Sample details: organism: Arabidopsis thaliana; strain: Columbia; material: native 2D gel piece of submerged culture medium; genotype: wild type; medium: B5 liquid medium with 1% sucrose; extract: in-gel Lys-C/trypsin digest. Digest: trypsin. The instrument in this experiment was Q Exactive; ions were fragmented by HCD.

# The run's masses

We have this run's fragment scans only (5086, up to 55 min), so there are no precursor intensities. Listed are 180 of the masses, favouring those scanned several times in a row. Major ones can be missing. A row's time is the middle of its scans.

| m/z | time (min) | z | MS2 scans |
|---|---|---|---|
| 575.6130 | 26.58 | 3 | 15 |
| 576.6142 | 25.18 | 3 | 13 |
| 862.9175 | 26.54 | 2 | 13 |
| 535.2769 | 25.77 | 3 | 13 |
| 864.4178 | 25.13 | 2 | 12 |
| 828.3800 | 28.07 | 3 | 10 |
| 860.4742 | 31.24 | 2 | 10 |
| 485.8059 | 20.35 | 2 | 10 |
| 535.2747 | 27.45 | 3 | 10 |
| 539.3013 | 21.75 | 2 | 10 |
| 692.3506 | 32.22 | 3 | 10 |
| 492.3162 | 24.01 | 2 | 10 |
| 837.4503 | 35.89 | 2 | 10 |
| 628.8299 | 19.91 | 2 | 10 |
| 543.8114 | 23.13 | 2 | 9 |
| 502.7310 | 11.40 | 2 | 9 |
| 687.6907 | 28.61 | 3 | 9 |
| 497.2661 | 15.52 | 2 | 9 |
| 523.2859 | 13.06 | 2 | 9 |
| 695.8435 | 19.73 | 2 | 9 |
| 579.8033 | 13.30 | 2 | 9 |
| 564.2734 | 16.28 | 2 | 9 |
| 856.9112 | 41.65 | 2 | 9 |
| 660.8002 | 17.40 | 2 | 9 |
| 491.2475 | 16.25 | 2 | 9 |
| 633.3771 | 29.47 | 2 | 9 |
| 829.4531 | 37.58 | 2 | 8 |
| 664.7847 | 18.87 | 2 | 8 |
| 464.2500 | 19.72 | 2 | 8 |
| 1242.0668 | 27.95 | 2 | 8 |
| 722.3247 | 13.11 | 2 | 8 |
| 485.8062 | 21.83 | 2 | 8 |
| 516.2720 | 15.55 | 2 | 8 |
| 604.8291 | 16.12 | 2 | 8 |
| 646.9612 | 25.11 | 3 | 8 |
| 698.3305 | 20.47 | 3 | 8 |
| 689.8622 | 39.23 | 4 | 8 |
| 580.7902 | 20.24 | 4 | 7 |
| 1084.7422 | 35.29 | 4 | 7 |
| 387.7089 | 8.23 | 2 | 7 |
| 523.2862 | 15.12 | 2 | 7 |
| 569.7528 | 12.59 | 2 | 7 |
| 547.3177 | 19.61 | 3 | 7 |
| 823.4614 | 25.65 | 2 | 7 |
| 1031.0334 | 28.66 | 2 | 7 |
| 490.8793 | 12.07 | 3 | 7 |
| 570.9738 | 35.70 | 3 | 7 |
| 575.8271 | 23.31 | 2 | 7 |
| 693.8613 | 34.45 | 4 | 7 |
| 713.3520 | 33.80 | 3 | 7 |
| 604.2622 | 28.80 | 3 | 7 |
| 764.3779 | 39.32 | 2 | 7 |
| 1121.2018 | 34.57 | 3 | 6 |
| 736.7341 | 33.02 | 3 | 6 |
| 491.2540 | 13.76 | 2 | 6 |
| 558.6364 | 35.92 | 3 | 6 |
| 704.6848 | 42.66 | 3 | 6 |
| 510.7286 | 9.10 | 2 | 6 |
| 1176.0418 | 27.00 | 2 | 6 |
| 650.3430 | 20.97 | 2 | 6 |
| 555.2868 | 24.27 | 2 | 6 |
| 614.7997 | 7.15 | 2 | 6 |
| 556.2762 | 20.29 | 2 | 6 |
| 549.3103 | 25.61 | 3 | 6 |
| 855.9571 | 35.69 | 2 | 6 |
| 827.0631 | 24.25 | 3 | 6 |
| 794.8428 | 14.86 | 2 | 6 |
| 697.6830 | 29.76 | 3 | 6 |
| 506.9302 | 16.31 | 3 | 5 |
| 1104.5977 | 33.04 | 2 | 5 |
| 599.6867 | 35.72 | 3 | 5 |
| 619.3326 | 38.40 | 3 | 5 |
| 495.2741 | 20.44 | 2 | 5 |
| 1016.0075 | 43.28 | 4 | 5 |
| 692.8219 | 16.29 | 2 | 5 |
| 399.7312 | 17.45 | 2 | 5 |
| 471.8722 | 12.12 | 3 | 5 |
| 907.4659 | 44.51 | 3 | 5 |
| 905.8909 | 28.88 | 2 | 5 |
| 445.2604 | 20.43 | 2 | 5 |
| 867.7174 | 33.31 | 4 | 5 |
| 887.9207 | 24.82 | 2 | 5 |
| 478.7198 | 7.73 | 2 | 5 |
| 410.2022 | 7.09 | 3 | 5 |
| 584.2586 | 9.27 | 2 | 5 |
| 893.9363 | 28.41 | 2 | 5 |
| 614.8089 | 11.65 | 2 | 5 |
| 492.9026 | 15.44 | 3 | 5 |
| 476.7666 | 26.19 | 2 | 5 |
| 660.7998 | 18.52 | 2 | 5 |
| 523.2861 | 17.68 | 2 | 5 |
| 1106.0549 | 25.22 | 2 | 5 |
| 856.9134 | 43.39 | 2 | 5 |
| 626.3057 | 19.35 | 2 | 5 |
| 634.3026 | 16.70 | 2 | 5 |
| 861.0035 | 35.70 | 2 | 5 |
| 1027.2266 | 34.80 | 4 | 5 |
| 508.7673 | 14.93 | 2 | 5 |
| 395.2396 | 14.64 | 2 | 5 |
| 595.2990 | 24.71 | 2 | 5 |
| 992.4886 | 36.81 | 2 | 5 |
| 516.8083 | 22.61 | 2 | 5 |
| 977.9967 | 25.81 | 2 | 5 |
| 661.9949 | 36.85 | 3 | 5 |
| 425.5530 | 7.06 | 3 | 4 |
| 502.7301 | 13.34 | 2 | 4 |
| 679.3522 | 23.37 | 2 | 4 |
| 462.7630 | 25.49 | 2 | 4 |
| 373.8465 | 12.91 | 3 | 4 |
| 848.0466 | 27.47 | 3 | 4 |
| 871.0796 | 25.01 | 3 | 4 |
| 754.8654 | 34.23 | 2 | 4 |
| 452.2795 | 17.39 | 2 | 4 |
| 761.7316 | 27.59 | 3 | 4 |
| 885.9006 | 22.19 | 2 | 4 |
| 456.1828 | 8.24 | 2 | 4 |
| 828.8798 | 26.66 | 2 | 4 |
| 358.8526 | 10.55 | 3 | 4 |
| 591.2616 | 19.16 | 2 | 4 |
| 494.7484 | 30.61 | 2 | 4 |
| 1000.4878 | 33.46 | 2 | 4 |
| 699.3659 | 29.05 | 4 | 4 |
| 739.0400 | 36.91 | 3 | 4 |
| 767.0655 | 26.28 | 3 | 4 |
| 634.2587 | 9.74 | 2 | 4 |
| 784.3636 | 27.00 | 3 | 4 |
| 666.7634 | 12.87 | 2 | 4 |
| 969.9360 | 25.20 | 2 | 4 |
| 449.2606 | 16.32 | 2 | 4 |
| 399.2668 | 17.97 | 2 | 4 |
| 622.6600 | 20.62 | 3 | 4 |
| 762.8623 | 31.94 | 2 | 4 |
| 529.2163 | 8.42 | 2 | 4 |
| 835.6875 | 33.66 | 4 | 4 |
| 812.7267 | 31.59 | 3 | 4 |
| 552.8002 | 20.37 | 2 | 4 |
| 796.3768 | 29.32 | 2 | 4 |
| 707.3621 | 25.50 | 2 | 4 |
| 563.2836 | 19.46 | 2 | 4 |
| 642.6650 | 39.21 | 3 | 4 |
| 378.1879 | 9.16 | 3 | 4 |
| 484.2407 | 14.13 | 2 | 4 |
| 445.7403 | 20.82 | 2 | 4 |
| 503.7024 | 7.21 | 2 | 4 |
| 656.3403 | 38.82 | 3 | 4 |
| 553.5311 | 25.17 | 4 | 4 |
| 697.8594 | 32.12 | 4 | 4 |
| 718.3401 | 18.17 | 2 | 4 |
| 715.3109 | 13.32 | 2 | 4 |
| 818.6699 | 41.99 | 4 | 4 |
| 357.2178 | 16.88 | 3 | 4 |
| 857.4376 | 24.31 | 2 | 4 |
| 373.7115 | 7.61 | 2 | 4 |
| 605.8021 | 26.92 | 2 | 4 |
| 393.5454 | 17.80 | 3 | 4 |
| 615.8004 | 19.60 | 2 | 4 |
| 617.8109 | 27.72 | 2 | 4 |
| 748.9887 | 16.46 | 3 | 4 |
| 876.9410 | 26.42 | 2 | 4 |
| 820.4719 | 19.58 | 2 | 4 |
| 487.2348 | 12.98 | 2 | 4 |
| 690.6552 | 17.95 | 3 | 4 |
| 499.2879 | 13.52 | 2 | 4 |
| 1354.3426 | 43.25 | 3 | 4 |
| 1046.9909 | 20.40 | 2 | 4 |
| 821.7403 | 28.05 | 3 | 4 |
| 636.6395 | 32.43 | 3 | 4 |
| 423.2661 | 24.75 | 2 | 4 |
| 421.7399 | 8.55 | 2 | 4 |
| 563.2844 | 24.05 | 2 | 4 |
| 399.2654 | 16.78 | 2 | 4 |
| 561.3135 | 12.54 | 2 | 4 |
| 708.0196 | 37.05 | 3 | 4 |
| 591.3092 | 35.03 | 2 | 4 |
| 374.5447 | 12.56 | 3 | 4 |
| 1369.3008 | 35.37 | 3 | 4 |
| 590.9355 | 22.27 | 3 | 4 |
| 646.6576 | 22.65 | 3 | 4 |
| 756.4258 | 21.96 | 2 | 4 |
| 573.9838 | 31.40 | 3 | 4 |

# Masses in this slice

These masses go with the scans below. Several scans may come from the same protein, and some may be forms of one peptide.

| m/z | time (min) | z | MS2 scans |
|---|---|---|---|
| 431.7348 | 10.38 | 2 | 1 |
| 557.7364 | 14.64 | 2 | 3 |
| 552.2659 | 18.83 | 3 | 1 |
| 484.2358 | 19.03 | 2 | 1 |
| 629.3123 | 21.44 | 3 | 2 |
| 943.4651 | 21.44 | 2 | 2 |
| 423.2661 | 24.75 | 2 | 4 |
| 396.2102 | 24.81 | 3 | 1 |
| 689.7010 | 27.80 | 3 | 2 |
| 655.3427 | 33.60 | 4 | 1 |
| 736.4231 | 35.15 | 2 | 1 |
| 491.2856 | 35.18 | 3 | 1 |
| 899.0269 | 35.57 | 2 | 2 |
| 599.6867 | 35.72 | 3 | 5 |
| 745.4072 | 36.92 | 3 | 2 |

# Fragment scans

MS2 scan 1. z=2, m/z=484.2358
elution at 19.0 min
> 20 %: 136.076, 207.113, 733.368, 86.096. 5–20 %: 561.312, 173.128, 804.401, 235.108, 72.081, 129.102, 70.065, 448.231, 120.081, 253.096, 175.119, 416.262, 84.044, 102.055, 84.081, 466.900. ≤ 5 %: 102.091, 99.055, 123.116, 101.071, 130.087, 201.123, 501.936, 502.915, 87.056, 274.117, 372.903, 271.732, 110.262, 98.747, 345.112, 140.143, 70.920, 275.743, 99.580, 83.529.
Ions assigned: y1 +R at 175.119, y3 +SW at 448.231, y4 +I at 561.312, y6 +GD at 733.368, y7 +A at 804.401, b2 +YA at 235.108, b3-H2O at 274.117, a2 at 207.113, int(IS-CO) at 173.128, int(IS) at 201.123, immonium L/I at 86.096, immonium Y at 136.076
Ranking:
  YAGDISWR (prob. 0.99)

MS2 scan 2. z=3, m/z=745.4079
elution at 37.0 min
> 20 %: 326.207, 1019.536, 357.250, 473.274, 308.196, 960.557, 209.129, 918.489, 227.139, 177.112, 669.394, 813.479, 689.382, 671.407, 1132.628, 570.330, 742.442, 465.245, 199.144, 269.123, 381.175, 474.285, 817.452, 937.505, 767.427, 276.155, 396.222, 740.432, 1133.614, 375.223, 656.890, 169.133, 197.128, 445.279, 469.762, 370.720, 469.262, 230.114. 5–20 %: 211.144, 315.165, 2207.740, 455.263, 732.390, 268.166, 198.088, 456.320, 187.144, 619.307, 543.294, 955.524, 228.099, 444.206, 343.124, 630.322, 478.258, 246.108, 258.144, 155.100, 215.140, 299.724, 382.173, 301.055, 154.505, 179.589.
Ions assigned: y3 +PLK at 357.250, y4 +V at 456.320, y6 +SQ at 671.407, y7 +A at 742.442, y8 +A at 813.479, y9 +F at 960.557, b3 +TSG at 246.108, b6 +YPI at 619.307, b7 +L at 732.390, b3-H2O at 228.099
Ranking:
  TSGYPILTLNDVFAASQVPLK (prob. 0.90)

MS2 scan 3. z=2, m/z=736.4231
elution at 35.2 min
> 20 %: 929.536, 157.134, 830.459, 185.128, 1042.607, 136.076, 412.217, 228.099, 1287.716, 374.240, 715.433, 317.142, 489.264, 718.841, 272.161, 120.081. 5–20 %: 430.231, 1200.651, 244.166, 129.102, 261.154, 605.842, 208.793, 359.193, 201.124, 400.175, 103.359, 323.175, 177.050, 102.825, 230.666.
Ions assigned: y3 +GGK at 261.154, y4 +L at 374.240, y5 +D at 489.264, y7 +LI at 715.433, y8 +D at 830.459, y9 +V at 929.536, y10 +I at 1042.607, y13 +SSA at 1287.716, b2 +AI at 185.128, b3 +S at 272.161, b4 +S at 359.193, b5 +A at 430.231, y1-H2O at 129.102, b5-H2O at 412.217, a2 at 157.134, a3 at 244.166, int(IS) at 201.124
Ranking:
  AISSAIVDLIDLGGK (prob. 0.99)

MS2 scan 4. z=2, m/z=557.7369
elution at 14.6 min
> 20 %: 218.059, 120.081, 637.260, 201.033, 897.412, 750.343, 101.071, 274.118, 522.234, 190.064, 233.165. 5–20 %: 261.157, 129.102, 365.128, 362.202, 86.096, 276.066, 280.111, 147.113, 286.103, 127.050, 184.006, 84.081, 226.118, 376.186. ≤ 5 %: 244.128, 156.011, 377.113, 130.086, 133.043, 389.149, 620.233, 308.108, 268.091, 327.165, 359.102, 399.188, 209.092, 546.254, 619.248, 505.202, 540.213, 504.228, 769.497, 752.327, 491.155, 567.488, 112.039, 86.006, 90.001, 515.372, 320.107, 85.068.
Ions assigned: y1 +K at 147.113, y2 +N at 261.157, y3 +T at 362.202, y4 +C(+57.02) at 522.234, y5 +D at 637.260, y6 +I at 750.343, y7 +F at 897.412, b2 +GC(+57.02) at 218.059, b3 +F at 365.128, y1-H2O at 129.102, y1-NH3 at 130.086, y2-NH3 at 244.128, y4-H2O at 504.228, y4-NH3 at 505.202, y5-H2O at 619.248, y5-NH3 at 620.233, a2 at 190.064, int(DC(+57.02)) at 276.066, int(C(+57.02)F-CO) at 280.111, int(C(+57.02)F) at 308.108, int(DC(+57.02)T-H2O) at 359.102, int(FID) at 376.186, int(DC(+57.02)T) at 377.113, int(IDC(+57.02)) at 389.149, int(DC(+57.02)TN) at 491.155, immonium K-NH3 at 84.081, immonium L/I at 86.096, immonium F at 120.081, immonium C(cam) at 133.043
Ranking:
  GC(+57.02)FIDC(+57.02)TNK (prob. 0.99)

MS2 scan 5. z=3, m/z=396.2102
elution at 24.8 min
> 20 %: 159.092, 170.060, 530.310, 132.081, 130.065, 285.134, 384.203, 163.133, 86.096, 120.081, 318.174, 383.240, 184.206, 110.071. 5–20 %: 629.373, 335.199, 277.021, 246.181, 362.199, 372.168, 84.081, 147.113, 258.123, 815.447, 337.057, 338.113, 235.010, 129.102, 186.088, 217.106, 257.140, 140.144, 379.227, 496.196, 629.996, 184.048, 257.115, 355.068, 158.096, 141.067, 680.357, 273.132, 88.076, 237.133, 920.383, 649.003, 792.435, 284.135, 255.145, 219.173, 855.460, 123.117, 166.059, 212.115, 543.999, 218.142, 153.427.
Ions assigned: y1 +K at 147.113, y2 +V at 246.181, y3 +H at 383.240, y4 +F at 530.310, y5 +V at 629.373, y6 +W at 815.447, b2 +WA at 258.123, b3 +N at 372.168, y1-H2O at 129.102, y4-NH3++ at 257.140, int(VFH) at 384.203, immonium K-NH3 at 84.081, immonium H at 110.071, immonium F at 120.081, immonium W at 159.092
Ranking:
  WANWVFHVK (prob. 0.99)

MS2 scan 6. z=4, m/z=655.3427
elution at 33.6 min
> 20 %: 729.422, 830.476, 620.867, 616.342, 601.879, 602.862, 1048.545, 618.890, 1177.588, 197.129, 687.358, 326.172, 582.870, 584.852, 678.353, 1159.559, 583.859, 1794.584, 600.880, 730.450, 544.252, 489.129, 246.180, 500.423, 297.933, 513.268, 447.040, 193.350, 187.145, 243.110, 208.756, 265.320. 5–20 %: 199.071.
Ions assigned: y2 +VK at 246.180, y5 +NQQ at 616.342, y6 +L at 729.422, y7 +T at 830.476, y9 +SM at 1048.545, y10 +E at 1177.588, y12++ +PV at 687.358, y12-H2O++ at 678.353, int(PVE) at 326.172
Ranking:
  GASFAVEGATLLGAPVESMTLNQQVK (prob. 0.90)

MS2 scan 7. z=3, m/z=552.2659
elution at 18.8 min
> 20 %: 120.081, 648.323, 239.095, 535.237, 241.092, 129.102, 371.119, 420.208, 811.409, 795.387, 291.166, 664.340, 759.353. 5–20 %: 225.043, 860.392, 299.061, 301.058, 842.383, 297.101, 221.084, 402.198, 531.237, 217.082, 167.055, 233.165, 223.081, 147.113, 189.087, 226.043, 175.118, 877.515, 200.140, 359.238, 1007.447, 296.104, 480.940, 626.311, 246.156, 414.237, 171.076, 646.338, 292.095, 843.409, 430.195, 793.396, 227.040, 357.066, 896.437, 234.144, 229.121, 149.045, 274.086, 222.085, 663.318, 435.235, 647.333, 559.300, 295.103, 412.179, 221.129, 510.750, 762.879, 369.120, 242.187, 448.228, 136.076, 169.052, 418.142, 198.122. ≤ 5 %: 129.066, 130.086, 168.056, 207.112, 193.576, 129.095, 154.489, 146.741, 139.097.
Ions assigned: y1 +K at 147.113, y2 +S at 234.144, y3 +G at 291.166, y4 +E at 420.208, y5 +D at 535.237, y6 +L at 648.323, y7 +F at 795.387, y8 +T at 896.437, y12++ at 663.318, b2 +TD at 217.082, b7 at 759.353, b8 +T at 860.392, y1-H2O at 129.102, y1-NH3 at 130.086, y4-H2O at 402.198, b8-H2O at 842.383, a2 at 189.087, int(DIKG) at 414.237, int(KGDE) at 430.195, immonium F at 120.081
Ranking:
  TDIKGDETFLDEGSK (prob. 0.99)

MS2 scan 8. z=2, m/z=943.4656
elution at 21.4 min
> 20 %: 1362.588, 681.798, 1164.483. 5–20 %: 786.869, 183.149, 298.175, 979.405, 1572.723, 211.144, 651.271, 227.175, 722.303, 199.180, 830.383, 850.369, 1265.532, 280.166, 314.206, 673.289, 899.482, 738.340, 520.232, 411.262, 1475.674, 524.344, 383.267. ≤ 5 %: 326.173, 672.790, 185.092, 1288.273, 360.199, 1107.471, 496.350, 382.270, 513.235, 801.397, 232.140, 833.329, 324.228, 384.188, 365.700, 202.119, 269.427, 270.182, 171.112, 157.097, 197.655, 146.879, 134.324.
Ions assigned: y2 +GR at 232.140, y3 +Q at 360.199, y4 +C(+57.02) at 520.232, y5 +M at 651.271, y6 +A at 722.303, y7 +Q at 850.369, y8 +E at 979.405, y9 +Q at 1107.471, y10 +G at 1164.483, y11 +T at 1265.532, y12 +P at 1362.588, y12++ at 681.798, y13 +L at 1475.674, y13++ at 738.340, y14 +P at 1572.723, y14++ at 786.869, y15++ +S at 830.383, b2 +IL at 227.175, b3 +S at 314.206, b4 +P at 411.262, b5 +L at 524.344, y12-H2O++ at 672.790, y12-NH3++ at 673.289, a2 at 199.180, a4 at 383.267, a5 at 496.350, int(SP-CO) at 157.097, int(PL-CO) at 183.149, int(SP) at 185.092, int(PL) at 211.144, int(LSP-H2O) at 280.166, int(LSP) at 298.175, int(PTGQ) at 384.188
Ranking:
  ILSPLPTGQEQAMC(+57.02)QGR (prob. 0.99)

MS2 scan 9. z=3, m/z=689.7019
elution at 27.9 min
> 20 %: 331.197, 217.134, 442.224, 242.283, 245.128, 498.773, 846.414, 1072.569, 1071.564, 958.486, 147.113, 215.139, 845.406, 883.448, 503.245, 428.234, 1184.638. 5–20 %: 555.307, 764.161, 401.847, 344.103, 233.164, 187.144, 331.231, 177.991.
Ions assigned: y1 +K at 147.113, y7 at 845.406, y8 +I at 958.486, y9 +L at 1071.564, y10 +L at 1184.638, b4 at 442.224, b8 at 883.448, b9++ +L at 498.773, b10++ +L at 555.307, y9 M+1 at 1072.569
Ranking:
  GNRNPEKSLLINLHSC(+57.02)SK (prob. 0.90)
  PFLQPYHLIIVQDGDPSK (prob. 0.05)

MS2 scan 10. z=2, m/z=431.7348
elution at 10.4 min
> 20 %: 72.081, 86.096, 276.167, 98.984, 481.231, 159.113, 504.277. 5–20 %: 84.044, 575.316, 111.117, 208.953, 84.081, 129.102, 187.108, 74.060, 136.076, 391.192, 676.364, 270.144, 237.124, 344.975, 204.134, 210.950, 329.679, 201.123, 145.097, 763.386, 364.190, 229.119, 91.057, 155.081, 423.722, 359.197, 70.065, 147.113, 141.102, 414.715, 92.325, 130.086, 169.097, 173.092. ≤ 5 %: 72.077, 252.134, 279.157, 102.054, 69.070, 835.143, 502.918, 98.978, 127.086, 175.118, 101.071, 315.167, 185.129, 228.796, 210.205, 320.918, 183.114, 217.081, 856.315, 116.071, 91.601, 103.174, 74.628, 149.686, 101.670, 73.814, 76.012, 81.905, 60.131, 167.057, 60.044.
Ions assigned: y1 +R at 175.118, y2 +T at 276.167, y3 +D at 391.192, y4 +I at 504.277, y5 +A at 575.316, y6 +T at 676.364, y7 +S at 763.386, b2 +VS at 187.108, b4 +TA at 359.197, y5-H2O++ at 279.157, y6-H2O++ at 329.679, b2-H2O at 169.097, b3-H2O at 270.144, a2 at 159.113, int(TA-CO) at 145.097, int(TA-H2O) at 155.081, int(TA) at 173.092, int(AI) at 185.129, int(ID-CO) at 201.123, int(DT) at 217.081, int(ID) at 229.119, immonium S at 60.044, immonium V at 72.081, immonium T at 74.060, immonium L/I at 86.096
Ranking:
  VSTAIDTR (prob. 0.99)

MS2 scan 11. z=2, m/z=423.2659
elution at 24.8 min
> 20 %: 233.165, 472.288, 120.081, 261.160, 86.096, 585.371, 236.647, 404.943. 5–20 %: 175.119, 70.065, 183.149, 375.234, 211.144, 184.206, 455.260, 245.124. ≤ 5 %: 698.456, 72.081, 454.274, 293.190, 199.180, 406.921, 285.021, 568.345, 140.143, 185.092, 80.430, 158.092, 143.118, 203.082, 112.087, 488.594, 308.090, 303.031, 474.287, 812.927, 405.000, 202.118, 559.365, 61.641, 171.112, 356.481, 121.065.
Ions assigned: y1 +R at 175.119, y3 +IS at 375.234, y4 +P at 472.288, y4++ at 236.647, y5 +L at 585.371, y5++ at 293.190, y6 +L at 698.456, b2 +FL at 261.160, y1-NH3 at 158.092, y2-NH3 at 245.124, y4-H2O at 454.274, y4-NH3 at 455.260, y5-NH3 at 568.345, a2 at 233.165, int(LP-CO) at 183.149, int(LP) at 211.144, immonium P at 70.065, immonium L/I at 86.096, immonium R-NH3 at 112.087, immonium F at 120.081
Ranking:
  FLLPISR (prob. 0.99)

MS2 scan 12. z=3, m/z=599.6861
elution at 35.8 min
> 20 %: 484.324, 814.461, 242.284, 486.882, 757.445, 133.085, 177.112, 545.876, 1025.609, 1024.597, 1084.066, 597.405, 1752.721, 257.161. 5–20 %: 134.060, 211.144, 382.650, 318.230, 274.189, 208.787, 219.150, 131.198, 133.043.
Ions assigned: y2 +VR at 274.189, y4 +PI at 484.324, y5 +L at 597.405, y6 +C(+57.02) at 757.445, y7 +G at 814.461, y9 +PL at 1024.597, y2-NH3 at 257.161, a2 at 219.150, int(PL) at 211.144, immonium C(cam) at 133.043, y9 M+1 at 1025.609
Ranking:
  FVIQTLAPLGC(+57.02)LPIVR (prob. 0.90)

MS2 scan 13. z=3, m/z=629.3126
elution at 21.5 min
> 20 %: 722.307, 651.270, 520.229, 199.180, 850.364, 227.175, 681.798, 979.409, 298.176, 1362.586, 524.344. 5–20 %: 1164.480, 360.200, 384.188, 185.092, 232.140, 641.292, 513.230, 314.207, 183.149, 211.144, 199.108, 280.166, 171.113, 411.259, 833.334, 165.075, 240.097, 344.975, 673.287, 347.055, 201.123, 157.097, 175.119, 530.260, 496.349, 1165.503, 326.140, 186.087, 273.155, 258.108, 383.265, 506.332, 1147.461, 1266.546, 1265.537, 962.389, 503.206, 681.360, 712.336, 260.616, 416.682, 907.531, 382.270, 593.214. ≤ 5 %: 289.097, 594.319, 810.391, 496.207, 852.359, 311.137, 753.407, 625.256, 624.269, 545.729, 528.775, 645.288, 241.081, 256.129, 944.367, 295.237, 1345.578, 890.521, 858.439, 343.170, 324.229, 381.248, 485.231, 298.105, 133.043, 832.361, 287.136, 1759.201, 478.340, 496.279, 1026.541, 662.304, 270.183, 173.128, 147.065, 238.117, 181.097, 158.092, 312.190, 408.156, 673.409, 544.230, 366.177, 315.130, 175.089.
The same neutral mass as scan 8, in a different charge state and at about the same time. Shared peaks include that scan's y5, y6, y7, y8, y10, y11, y12 and y12++.
Ions assigned: y1 +R at 175.119, y2 +G at 232.140, y3 +Q at 360.200, y4 +C(+57.02) at 520.229, y4++ at 260.616, y5 +M at 651.270, y5++ at 326.140, y6 +A at 722.307, y7 +Q at 850.364, y8 +E at 979.409, y10 +GQ at 1164.480, y11 +T at 1265.537, y12 +P at 1362.586, y12++ at 681.798, b2 +IL at 227.175, b3 +S at 314.207, b4 +P at 411.259, b5 +L at 524.344, b9 at 907.531, y1-NH3 at 158.092, y3-NH3 at 343.170, y4-NH3 at 503.206, y7-NH3 at 833.334, y8-NH3 at 962.389, y9-NH3++ at 545.729, y10-NH3 at 1147.461, y11-H2O++ at 624.269, y12-NH3++ at 673.287, b5-H2O at 506.332, a2 at 199.180, a4 at 383.265, a5 at 496.349, int(SP-CO) at 157.097, int(PT-CO) at 171.113, int(LS-CO) at 173.128, int(PT-H2O) at 181.097, int(PL-CO) at 183.149, int(SP) at 185.092, int(GQ) at 186.087, int(PT) at 199.108, int(LS) at 201.123, int(PL) at 211.144, int(PTG-H2O) at 238.117, int(QE-H2O) at 240.097, int(PTG) at 256.129, int(QE) at 258.108, int(LSP-H2O) at 280.166, int(TGQ) at 287.136, int(C(+57.02)Q) at 289.097, int(LSP) at 298.176, int(LPT) at 312.190, int(GQE) at 315.130, int(PTGQ) at 384.188, int(PTGQE) at 513.230, int(PTGQEQ) at 641.292, immonium C(cam) at 133.043, y11 M+1 at 1266.546
Ranking:
  ILSPLPTGQEQAMC(+57.02)QGR (prob. 0.99)

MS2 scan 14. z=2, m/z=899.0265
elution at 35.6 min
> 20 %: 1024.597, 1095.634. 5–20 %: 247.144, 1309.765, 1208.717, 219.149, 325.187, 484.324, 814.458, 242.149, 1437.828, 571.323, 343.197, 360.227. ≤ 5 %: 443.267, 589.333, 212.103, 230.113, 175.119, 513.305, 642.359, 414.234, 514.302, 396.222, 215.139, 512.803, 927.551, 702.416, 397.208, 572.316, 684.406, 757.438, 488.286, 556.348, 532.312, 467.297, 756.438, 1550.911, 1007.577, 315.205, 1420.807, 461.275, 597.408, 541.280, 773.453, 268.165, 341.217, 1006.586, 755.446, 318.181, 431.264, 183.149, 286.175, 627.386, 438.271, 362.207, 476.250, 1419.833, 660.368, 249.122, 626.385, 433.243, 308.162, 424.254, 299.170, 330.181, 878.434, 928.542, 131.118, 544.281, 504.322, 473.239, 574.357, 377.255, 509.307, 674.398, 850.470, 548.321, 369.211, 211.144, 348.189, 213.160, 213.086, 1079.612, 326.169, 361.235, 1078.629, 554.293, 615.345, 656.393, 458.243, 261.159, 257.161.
Same neutral mass as scan 12, in a different charge state and at about the same time. The peaks in common include scan 12's y4, y5, y6, y7 and y9.
Ions assigned: y1 +R at 175.119, y4 +PIV at 484.324, y5 +L at 597.408, y6 +C(+57.02) at 757.438, y7 +G at 814.458, y8 +L at 927.551, y9 +P at 1024.597, y9++ at 512.803, y10 +A at 1095.634, y10++ at 548.321, y11 +L at 1208.717, y12 +T at 1309.765, y13 +Q at 1437.828, y14 +I at 1550.911, b2 +FV at 247.144, b3 +I at 360.227, b4 +Q at 488.286, b5 +T at 589.333, b6 +L at 702.416, b7 +A at 773.453, y2-NH3 at 257.161, y4-NH3 at 467.297, y9-NH3 at 1007.577, y13-NH3 at 1420.807, b5-H2O at 571.323, b6-H2O at 684.406, b7-H2O at 755.446, a2 at 219.149, int(PL-CO) at 183.149, int(PL) at 211.144, int(QT-H2O) at 212.103, int(VI) at 213.160, int(TL) at 215.139, int(QT) at 230.113, int(IQ) at 242.149, int(PLG) at 268.165, int(TLA) at 286.175, int(IQT-H2O) at 325.187, int(VIQ) at 341.217, int(IQT) at 343.197, int(QTLA) at 414.234, int(PLGC(+57.02)L) at 541.280, y9++ M+1 at 513.305
Ranking:
  FVIQTLAPLGC(+57.02)LPIVR (prob. 0.99)

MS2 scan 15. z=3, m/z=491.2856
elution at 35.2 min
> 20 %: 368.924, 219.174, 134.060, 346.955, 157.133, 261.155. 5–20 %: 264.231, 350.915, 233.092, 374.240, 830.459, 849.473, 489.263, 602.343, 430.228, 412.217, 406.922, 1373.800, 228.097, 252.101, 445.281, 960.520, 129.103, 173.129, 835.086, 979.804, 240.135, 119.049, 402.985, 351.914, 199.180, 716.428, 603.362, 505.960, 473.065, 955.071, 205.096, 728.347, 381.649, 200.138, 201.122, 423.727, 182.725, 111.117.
The same neutral mass as scan 3, at another charge and at about the same time. Recurring here: scan 3's b5, y3, y4, y5 and y8.
Ions assigned: y3 +GGK at 261.155, y4 +L at 374.240, y5 +D at 489.263, y6 +I at 602.343, y8 +DL at 830.459, b5 at 430.228, y1-H2O at 129.103, b5-H2O at 412.217, a2 at 157.133
Ranking:
  AISSAIVDLIDLGGK (prob. 0.90)

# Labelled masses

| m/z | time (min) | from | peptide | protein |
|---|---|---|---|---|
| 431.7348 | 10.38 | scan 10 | VSTAIDTR | BG3 |
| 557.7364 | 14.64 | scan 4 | GC(+57.02)FIDC(+57.02)TNK | Late embryogenesis abundant (LEA) protein-like protein (A0A654GCX5) |
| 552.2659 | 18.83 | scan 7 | TDIKGDETFLDEGSK | BGAL8 |
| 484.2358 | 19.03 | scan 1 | YAGDISWR | CuAOgamma1 |
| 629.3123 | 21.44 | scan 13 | ILSPLPTGQEQAMC(+57.02)QGR | Late embryogenesis abundant (LEA) protein-like protein (A0A654GCX5) |
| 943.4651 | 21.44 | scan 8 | ILSPLPTGQEQAMC(+57.02)QGR | Late embryogenesis abundant (LEA) protein-like protein (A0A654GCX5) |
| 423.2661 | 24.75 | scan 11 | FLLPISR | C7A10.410 |
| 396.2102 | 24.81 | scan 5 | WANWVFHVK | CuAOgamma1 |
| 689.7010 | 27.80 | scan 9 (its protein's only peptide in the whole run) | GNRNPEKSLLINLHSC(+57.02)SK | PRORP3 (rests on one peptide) |
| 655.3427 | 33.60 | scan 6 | GASFAVEGATLLGAPVESMTLNQQVK | GLL22 |
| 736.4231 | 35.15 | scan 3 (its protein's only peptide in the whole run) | AISSAIVDLIDLGGK | At1g28670 (or a close relative) (rests on one peptide) |
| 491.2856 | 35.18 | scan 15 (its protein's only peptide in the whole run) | AISSAIVDLIDLGGK | At1g28670 (or a close relative) (rests on one peptide) |
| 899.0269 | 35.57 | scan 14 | FVIQTLAPLGC(+57.02)LPIVR | GLL22 (or a close relative) |
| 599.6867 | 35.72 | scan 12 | FVIQTLAPLGC(+57.02)LPIVR | GLL22 (or a close relative) |
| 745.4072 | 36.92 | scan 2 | TSGYPILTLNDVFAASQVPLK | CuAOgamma1 |

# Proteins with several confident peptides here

- Scans 1, 2 and 5: 3 peptides of Amine oxidase [copper-containing] gamma 1 (CuAOgamma1, Q8H1H9, Arabidopsis thaliana). These scans cover residues 148-168, 294-302 and 404-411 of its 712 residues.
- Scans 4, 8 and 13: 2 peptides of Late embryogenesis abundant (LEA) protein-like protein (At5g60530, A0A654GCX5, Arabidopsis thaliana). These scans cover residues 140-156 and 183-191 of its 439 residues.
- Scans 6, 12 and 14: 2 peptides of GDSL esterase/lipase 22 (GLL22, Q1H583, Arabidopsis thaliana). These scans cover residues 109-134 and 204-219 of its 391 residues. 1 of the peptides could also come from a close relative.